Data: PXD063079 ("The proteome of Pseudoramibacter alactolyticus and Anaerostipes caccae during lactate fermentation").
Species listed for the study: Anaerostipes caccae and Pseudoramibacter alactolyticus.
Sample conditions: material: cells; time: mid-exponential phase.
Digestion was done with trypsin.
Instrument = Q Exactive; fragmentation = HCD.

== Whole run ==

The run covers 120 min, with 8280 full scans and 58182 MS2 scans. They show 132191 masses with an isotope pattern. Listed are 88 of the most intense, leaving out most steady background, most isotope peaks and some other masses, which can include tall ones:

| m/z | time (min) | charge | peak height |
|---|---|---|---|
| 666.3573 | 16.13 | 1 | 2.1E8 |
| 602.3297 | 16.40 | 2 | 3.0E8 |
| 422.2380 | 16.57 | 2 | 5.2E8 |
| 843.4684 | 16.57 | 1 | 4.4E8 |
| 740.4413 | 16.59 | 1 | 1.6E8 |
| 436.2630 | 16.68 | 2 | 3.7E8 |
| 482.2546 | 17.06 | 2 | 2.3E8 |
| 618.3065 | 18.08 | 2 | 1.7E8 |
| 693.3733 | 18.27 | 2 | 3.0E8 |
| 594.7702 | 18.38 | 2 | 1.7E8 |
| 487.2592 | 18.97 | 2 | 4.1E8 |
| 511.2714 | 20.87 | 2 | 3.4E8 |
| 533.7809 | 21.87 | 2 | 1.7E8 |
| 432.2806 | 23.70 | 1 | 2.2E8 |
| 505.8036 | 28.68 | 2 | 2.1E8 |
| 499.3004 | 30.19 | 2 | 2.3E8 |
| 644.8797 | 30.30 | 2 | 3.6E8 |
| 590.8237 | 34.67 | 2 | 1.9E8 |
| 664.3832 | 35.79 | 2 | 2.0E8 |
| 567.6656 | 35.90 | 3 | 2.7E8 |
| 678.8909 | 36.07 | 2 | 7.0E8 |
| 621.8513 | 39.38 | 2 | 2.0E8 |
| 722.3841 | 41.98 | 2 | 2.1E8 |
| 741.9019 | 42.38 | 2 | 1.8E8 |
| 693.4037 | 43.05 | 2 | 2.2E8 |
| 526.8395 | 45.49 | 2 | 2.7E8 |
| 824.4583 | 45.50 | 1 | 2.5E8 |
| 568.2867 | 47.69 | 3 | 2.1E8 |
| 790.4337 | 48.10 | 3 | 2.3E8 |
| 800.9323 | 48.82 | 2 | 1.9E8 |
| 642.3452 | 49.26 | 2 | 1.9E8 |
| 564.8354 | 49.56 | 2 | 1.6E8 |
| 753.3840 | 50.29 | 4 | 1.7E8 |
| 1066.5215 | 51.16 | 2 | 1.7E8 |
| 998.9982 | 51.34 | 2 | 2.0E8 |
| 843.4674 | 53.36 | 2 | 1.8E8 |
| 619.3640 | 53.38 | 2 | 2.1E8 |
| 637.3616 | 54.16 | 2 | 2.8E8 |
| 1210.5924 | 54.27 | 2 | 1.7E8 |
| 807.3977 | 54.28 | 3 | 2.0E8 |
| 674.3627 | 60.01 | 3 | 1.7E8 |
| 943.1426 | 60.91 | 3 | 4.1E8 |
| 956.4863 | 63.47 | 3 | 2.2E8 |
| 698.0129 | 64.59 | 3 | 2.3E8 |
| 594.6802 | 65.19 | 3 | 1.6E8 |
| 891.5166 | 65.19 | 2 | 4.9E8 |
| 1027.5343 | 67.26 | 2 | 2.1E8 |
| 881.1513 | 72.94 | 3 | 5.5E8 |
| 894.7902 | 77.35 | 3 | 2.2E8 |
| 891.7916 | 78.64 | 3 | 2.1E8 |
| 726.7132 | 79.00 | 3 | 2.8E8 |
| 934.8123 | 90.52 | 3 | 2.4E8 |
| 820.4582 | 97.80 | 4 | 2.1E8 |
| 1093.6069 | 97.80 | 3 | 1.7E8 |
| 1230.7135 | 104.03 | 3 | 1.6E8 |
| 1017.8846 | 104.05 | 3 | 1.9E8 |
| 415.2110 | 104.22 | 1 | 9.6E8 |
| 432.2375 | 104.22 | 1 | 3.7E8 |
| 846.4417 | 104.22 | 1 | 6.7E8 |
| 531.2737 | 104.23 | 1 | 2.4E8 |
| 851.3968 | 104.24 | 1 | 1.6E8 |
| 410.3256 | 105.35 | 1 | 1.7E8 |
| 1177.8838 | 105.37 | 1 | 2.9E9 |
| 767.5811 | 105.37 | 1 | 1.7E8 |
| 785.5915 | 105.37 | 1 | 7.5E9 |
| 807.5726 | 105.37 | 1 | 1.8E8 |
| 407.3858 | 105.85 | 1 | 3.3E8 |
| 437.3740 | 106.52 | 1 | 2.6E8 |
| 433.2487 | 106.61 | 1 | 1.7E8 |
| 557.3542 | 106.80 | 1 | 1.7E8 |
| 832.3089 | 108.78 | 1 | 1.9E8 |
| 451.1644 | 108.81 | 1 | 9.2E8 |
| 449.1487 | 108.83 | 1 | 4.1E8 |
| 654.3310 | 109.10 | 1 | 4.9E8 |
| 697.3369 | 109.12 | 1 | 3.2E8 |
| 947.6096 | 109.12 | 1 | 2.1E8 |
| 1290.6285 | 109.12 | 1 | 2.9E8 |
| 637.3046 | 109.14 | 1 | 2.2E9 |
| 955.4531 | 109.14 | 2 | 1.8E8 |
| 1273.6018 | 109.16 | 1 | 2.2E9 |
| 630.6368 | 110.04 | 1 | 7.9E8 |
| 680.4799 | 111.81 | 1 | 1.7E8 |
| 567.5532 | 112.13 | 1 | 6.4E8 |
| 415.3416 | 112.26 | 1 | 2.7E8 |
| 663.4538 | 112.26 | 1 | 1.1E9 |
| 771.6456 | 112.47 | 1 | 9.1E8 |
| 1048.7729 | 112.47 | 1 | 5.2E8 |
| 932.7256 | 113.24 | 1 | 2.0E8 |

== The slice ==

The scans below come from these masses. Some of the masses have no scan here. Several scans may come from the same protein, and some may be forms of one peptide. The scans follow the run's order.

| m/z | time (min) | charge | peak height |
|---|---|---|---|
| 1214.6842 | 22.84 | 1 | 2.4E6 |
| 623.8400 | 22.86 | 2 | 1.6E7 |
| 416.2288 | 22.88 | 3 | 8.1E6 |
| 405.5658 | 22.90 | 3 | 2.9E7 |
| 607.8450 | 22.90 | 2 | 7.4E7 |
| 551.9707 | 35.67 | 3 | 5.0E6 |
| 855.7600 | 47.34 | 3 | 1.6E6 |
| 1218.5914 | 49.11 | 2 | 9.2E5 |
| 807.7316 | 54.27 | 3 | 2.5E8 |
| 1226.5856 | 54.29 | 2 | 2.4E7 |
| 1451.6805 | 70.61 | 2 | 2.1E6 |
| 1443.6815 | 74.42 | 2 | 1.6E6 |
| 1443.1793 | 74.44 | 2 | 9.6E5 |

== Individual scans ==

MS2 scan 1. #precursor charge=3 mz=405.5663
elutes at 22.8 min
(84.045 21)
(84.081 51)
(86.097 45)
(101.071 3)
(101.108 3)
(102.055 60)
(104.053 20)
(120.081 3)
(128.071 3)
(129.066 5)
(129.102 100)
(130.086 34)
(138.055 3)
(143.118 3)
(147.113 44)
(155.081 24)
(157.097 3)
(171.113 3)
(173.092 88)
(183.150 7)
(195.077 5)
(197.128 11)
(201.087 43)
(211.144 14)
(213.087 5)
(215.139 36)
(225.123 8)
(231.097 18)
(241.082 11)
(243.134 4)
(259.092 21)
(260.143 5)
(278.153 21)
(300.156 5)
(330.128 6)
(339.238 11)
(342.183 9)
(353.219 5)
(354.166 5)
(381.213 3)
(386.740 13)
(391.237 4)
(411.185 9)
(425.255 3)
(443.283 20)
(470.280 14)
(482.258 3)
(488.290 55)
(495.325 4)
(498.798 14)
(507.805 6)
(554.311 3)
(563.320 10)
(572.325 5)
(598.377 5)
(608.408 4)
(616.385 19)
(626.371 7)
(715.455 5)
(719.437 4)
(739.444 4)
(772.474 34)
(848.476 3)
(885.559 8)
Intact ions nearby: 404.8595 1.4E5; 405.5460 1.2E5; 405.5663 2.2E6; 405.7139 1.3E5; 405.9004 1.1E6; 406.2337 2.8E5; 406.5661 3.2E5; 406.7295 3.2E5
What it could be:
#1 AEELGVKPLMK, 99%
Peaks accounted for:
imm(E-H2O) 84.045
imm(K-NH3) 84.081
imm(L/I) 86.097
imm(K) 101.108
imm(E) 102.055
imm(M) 104.053
y1-H2O 129.102
y1-NH3 130.086
internal LG-CO 143.118
y1 147.113
internal GV 157.097
internal LG 171.113
a2 173.092
internal PL-CO 183.150
b2 201.087
internal PL 211.144
internal EL-CO 215.139
internal EL-H2O 225.123
internal EE-CO 231.097
internal EE-H2O 241.082
internal EL 243.134
internal EE 259.092
y2-H2O 260.143
y2 278.153
internal ELG 300.156
b3 330.128
internal KPL 339.238
internal PLM 342.183
y7++ 386.740
y3 391.237
y8++ 443.283
y4-H2O 470.280
y4 488.290
y9-H2O++ 498.798
y9++ 507.805
y10-H2O++ 563.320
y10++ 572.325
y5 616.385
y6 715.455
y7 772.474
y8 885.559

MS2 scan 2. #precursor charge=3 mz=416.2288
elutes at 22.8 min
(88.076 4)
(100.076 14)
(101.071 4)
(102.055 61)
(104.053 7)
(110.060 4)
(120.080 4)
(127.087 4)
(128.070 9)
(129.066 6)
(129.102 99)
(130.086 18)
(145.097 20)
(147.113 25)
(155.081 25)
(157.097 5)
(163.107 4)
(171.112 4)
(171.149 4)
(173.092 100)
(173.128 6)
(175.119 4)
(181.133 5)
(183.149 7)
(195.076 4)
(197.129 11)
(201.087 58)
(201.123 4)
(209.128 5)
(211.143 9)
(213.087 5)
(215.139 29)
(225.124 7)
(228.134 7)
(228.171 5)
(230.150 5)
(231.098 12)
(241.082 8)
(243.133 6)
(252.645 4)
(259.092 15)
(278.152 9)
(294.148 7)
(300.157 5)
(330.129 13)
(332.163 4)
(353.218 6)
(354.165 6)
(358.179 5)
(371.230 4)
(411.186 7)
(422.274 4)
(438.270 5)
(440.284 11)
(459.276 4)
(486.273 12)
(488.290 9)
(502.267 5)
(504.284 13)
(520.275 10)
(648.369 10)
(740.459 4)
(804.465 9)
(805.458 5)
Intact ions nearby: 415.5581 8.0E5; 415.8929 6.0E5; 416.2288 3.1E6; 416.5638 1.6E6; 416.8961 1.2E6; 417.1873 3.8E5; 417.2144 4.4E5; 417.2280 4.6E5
What it could be:
#1 AEELGVKP[Oxidation]LM[Oxidation]K, 35%
Peaks accounted for:
imm(E) 102.055
imm(M) 104.053
y1-H2O 129.102
y1-NH3 130.086
y1 147.113
a2 173.092
b2 201.087
y2-CH4SO 230.150
y2 294.148
internal ELG 300.157
b3 330.129
y8++ 459.276
y4-H2O 502.267
y4 520.275
y5 648.369
y7 804.465

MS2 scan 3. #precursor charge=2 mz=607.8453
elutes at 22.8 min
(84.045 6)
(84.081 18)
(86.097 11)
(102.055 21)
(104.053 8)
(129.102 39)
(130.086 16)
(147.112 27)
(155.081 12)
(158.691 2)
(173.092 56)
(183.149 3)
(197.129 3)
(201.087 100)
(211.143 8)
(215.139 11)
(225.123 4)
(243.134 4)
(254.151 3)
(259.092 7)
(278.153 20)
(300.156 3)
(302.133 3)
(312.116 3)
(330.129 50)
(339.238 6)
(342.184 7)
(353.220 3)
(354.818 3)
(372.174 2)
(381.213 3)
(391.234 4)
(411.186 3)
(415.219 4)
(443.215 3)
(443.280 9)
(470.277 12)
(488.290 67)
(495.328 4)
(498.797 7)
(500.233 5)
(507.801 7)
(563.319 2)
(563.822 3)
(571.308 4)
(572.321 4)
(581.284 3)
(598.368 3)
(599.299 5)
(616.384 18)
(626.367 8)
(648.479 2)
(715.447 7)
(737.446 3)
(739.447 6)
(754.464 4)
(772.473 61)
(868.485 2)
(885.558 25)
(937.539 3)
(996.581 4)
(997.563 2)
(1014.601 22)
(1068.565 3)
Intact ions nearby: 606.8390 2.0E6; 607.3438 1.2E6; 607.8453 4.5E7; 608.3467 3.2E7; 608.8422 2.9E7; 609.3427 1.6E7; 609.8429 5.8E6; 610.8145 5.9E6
Same neutral mass as scan 1, at another charge and at about the same time. Recurring here: scan 1's y4, y5, y6, y7, y8, y8++, y9++ and y10++.
What it could be:
#1 AEELGVKPLMK, 99%
Peaks accounted for:
imm(E-H2O) 84.045
imm(K-NH3) 84.081
imm(L/I) 86.097
imm(E) 102.055
imm(M) 104.053
y1-H2O 129.102
y1-NH3 130.086
y1 147.112
a2 173.092
internal PL-CO 183.149
b2 201.087
internal PL 211.143
internal EL-CO 215.139
internal EL-H2O 225.123
internal EL 243.134
internal EE 259.092
y2 278.153
internal ELG 300.156
a3 302.133
b3-H2O 312.116
b3 330.129
internal KPL 339.238
internal PLM 342.184
internal EEL 372.174
y3 391.234
a4 415.219
b4 443.215
y8++ 443.280
y4-H2O 470.277
y4 488.290
y9-H2O++ 498.797
b5 500.233
y9++ 507.801
y10-H2O++ 563.319
y10-H2O++ M+1 563.822
a6 571.308
y10++ 572.321
b6-H2O 581.284
b6 599.299
y5 616.384
y6 715.447
y7 772.473
y8 885.558
b9 937.539
y9-H2O 996.581
y9-NH3 997.563
y9 1014.601
b10 1068.565

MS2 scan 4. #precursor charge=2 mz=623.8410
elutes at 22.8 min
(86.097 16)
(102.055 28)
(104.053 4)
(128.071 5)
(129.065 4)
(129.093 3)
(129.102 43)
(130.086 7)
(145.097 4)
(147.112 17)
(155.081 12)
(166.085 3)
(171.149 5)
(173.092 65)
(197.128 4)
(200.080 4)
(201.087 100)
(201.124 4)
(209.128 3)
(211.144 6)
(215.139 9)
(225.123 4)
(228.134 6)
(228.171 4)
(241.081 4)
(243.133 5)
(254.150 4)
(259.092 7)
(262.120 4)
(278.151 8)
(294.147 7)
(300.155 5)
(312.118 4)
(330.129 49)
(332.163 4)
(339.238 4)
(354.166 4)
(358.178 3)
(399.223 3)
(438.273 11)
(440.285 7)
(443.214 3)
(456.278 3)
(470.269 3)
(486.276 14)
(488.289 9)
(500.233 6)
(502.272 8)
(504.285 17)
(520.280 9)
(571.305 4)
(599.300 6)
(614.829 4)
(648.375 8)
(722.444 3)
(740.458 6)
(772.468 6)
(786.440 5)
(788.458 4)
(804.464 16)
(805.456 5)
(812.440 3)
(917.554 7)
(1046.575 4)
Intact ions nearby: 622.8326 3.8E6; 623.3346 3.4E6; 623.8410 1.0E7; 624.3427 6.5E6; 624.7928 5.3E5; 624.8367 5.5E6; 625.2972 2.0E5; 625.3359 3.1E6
Against scan 1, this peptide measures about 31.99 Da heavier. The peaks in common include scan 1's b2, b3 and y1. Shifted by that mass: that scan's y4 to 520.280, y5 to 648.375, y7 to 804.464, y8 to 917.554.
What it could be:
#1 AEELGVKP[Oxidation]LM[Oxidation]K, 65%
Peaks accounted for:
imm(L/I) 86.097
imm(E) 102.055
imm(M) 104.053
y1-H2O 129.102
y1-NH3 130.086
y1 147.112
a2 173.092
b2 201.087
internal EL-CO 215.139
internal EL-H2O 225.123
internal VK 228.171
internal EE-H2O 241.081
internal EL 243.133
internal EE 259.092
y2 294.147
internal ELG 300.155
b3-H2O 312.118
b3 330.129
internal ELGV 399.223
b4 443.214
y4-CH4SO 456.278
b5 500.233
y4-H2O 502.272
y4 520.280
a6 571.305
b6 599.300
precursor-H2O++ 614.829
y5 648.375
y7 804.464
y8 917.554
y9 1046.575

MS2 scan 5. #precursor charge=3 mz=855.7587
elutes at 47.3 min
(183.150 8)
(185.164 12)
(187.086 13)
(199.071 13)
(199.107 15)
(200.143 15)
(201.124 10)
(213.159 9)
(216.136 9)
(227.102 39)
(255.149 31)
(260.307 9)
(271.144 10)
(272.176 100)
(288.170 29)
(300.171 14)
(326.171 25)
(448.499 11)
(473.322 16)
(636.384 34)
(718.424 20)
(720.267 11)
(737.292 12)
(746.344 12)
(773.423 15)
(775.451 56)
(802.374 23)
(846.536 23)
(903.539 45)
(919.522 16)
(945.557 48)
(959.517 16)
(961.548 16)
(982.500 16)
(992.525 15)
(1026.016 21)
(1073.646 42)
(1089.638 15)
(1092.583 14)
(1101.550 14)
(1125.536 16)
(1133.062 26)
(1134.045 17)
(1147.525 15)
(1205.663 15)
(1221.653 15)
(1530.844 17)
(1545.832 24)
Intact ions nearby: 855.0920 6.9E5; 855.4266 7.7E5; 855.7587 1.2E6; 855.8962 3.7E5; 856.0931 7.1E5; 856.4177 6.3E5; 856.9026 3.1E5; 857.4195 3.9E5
What it could be:
#1 WIGGTSAGC[Carbamidomethyl]EPEVM[Oxidation]GLGPIYAVRK via the M+1 peak, 85%
#2 WIGGTSAGC[Carbamidomethyl]EP[Oxidation]EVMGLGPIYAVRK via the M+1 peak, 5%
Fragments explained for the leading candidate:
a2 272.176
b2 300.171
internal PEV 326.171
y4 473.322
y5 636.384
y14++ 773.423
y7 846.536
y8 903.539
y10 1073.646
y22++ 1133.062
y14 1545.832

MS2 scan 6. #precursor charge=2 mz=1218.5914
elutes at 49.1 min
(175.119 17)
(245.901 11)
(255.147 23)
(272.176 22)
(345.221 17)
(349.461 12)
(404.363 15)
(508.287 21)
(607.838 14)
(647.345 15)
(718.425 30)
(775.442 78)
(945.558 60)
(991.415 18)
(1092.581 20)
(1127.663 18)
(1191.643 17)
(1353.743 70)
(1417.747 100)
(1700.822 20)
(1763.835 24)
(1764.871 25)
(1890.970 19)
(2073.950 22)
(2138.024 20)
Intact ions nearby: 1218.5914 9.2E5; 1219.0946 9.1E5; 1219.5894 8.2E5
What it could be:
#1 WIGGTSAGC[Carbamidomethyl]EPEVM[Oxidation]GLGPIYAVR, 90%
Peaks accounted for:
y1 175.119
a2 272.176
y3 345.221
y4 508.287
y6 718.425
y7 775.442
y9 945.558
y10 1092.581
y11 1191.643
y13-CH4SO 1353.743
y13 1417.747
y16 1763.835
b20-H2O 2073.950

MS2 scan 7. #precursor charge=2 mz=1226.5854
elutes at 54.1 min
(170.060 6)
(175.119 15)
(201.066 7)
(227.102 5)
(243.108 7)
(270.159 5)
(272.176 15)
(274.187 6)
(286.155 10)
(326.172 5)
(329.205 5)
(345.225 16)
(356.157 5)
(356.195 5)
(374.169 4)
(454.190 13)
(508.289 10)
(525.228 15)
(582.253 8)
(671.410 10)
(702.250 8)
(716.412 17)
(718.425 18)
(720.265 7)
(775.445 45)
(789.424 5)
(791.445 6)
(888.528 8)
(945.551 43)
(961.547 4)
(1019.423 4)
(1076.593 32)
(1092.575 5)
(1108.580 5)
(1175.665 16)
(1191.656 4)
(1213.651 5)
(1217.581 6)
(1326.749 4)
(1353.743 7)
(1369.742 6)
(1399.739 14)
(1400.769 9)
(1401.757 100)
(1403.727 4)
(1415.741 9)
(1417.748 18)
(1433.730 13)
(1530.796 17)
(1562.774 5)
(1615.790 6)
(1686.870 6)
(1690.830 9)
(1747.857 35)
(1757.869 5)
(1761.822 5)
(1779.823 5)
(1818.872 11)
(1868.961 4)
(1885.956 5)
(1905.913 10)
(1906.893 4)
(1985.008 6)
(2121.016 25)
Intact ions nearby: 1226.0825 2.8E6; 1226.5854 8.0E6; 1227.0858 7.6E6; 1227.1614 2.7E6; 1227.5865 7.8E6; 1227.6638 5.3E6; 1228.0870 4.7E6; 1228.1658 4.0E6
Against scan 6, this peptide measures about 15.99 Da heavier. The peaks in common include scan 6's y1, y3, y4, y6, y7, y9 and y11. Shifted by that mass: that scan's y13 to 1433.730, y16 to 1779.823.
What it could be:
#1 WIGGTSAGC[Carbamidomethyl]EP[Oxidation]EVM[Oxidation]GLGPIYAVR, 70%
Peaks accounted for:
y1 175.119
a2 272.176
y2 274.187
y3 345.225
y4 508.289
y6 718.425
y7 775.445
y8 888.528
y9 945.551
b10 1019.423
y11 1191.656
precursor-H2O++ 1217.581
y13-CH4SO 1369.742
y13-H2O 1415.741
y13 1433.730
y14 1562.774
y16-H2O 1761.822
y16 1779.823

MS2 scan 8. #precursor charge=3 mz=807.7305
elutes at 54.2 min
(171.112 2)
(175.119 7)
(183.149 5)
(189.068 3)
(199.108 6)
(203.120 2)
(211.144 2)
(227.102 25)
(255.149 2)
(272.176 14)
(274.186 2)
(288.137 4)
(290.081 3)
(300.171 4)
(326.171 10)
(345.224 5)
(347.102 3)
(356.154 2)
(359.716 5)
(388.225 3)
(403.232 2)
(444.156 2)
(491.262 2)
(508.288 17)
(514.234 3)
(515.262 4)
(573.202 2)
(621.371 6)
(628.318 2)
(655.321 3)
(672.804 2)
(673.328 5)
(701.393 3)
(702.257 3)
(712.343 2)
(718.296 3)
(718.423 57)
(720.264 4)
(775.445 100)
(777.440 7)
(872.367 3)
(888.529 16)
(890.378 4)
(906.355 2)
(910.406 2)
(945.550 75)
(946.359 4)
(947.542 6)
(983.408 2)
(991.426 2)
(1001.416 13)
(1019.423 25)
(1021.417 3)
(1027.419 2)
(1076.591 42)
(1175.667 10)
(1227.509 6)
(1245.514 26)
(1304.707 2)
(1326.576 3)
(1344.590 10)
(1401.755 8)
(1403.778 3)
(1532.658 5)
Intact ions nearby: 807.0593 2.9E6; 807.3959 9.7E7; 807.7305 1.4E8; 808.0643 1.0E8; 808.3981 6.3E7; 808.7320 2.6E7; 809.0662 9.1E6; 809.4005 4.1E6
What it could be:
#1 WIGGTSAGC[Carbamidomethyl]EPEVMGLGPIYAVR via the M+1 peak, 98%
Peaks accounted for:
internal IG 171.112
y1 175.119
internal PI-CO 183.149
internal MG 189.068
internal EP-CO 199.108
internal PI 211.144
internal EP 227.102
a2 272.176
y2 274.186
internal VMG 288.137
internal C[Carbamidomethyl]E 290.081
b2 300.171
internal PEV 326.171
y3 345.224
internal GC[Carbamidomethyl]E 347.102
y6++ 359.716
y7++ 388.225
internal GC[Carbamidomethyl]EP 444.156
y4-NH3 491.262
y4 508.288
internal PEVMG 514.234
b5 515.262
y5 621.371
b7-H2O 655.321
b7 673.328
b8-H2O 712.343
y6 718.423
y7 775.445
b9-H2O 872.367
y8 888.529
b9 890.378
y9 945.550
a10 991.426
b10-H2O 1001.416
b10 1019.423
y10 1076.591
y11 1175.667
b12-H2O 1227.509
b12 1245.514
y12 1304.707
b13-H2O 1326.576
b13 1344.590
y13 1401.755
b15 1532.658

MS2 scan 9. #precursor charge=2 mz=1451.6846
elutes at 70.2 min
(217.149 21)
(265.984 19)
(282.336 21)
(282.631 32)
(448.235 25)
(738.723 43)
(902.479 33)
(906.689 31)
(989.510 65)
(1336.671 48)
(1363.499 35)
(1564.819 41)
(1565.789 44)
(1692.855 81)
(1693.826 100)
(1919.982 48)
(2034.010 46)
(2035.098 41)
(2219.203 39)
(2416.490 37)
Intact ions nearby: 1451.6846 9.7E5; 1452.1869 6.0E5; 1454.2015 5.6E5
What it could be:
#1 TGLSM[Oxidation]DDMDLIELNEAFSAQALAC[Carbamidomethyl]IR via the M+2 peak, 25%
#2 TGLSM[Oxidation]DDMDLIELN[Deamidated]EAFSAQALAC[Carbamidomethyl]IR via the M+1 peak, 15%
#3 TGLSMDDM[Oxidation]DLIELNEAFSAQALAC[Carbamidomethyl]IR via the M+2 peak, 15%
Fragments explained for the leading candidate:
y3 448.235
y8 902.479
y9 989.510
y12 1336.671
y15 1692.855
y18 2034.010

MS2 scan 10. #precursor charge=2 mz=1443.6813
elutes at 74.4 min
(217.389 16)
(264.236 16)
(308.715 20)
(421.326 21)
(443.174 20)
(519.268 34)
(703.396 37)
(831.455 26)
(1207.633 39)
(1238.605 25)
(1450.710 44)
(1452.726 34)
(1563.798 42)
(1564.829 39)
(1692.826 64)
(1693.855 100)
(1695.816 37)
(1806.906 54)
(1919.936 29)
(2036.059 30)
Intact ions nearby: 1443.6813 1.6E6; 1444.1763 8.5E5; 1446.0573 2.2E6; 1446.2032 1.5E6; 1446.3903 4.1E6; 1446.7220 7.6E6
What it could be:
#1 TGLSMDDMDLIELNEAFSAQALAC[Carbamidomethyl]IR via the M+2 peak, 90%
Peaks accounted for:
y4 519.268
y6 703.396
y7 831.455
y11 1207.633
y13 1450.710
y14 1563.798
y15 1692.826

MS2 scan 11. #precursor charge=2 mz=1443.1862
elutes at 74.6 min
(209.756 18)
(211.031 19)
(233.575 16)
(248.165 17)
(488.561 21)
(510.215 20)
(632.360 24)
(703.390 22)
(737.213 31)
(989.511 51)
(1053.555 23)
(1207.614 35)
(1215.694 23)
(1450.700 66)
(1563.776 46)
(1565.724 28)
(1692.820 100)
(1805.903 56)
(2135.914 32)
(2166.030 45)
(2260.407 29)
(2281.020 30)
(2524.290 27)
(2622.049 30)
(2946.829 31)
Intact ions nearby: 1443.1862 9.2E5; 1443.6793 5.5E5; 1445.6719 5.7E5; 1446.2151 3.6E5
What it could be:
#1 TGLSMDDMDLIELNEAFSAQALAC[Carbamidomethyl]IR via the M+1 peak, 90%
Peaks accounted for:
y6 703.390
y9 989.511
y11 1207.614
y13 1450.700
y14 1563.776
y15 1692.820
y16 1805.903

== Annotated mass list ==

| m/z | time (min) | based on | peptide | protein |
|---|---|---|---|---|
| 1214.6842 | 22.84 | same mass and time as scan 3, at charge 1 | AEELGVKPLMK | Acetyl-CoA acetyltransferase (E6MHW2) |
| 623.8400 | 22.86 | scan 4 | AEELGVKP[Oxidation]LM[Oxidation]K (uncertain) | Acetyl-CoA acetyltransferase (E6MHW2), if the peptide is right |
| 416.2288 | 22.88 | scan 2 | AEELGVKP[Oxidation]LM[Oxidation]K (only a guess) | Acetyl-CoA acetyltransferase (E6MHW2), if the peptide is right |
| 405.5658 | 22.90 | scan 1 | AEELGVKPLMK | Acetyl-CoA acetyltransferase (E6MHW2) |
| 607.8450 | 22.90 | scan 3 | AEELGVKPLMK | Acetyl-CoA acetyltransferase (E6MHW2) |
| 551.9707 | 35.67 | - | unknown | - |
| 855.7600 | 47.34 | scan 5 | WIGGTSAGC[Carbamidomethyl]EPEVM[Oxidation]GLGPIYAVRK via the M+1 peak (site uncertain) | Acetyl-CoA acetyltransferase (E6MHW2) |
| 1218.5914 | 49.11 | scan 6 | WIGGTSAGC[Carbamidomethyl]EPEVM[Oxidation]GLGPIYAVR | Acetyl-CoA acetyltransferase (E6MHW2) |
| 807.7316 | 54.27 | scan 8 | WIGGTSAGC[Carbamidomethyl]EPEVMGLGPIYAVR via the M+1 peak | Acetyl-CoA acetyltransferase (E6MHW2) |
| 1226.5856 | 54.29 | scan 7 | WIGGTSAGC[Carbamidomethyl]EP[Oxidation]EVM[Oxidation]GLGPIYAVR (uncertain) | Acetyl-CoA acetyltransferase (E6MHW2), if the peptide is right |
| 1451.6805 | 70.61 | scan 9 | TGLSM[Oxidation]DDMDLIELNEAFSAQALAC[Carbamidomethyl]IR via the M+2 peak (only a guess) | Acetyl-CoA acetyltransferase (E6MHW2), if the peptide is right |
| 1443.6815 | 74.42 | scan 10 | TGLSMDDMDLIELNEAFSAQALAC[Carbamidomethyl]IR via the M+2 peak | Acetyl-CoA acetyltransferase (E6MHW2) |
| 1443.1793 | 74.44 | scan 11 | TGLSMDDMDLIELNEAFSAQALAC[Carbamidomethyl]IR via the M+1 peak | Acetyl-CoA acetyltransferase (E6MHW2) |

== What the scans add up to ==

- Scans 1, 3, 5, 6, 8, 10 and 11: 4 peptides of Acetyl-CoA acetyltransferase (HMP0721_1667, E6MHW2). These scans cover residues 270-304 and 309-334 of its 399 residues. Scans 2, 4, 7 and 9 may belong here too.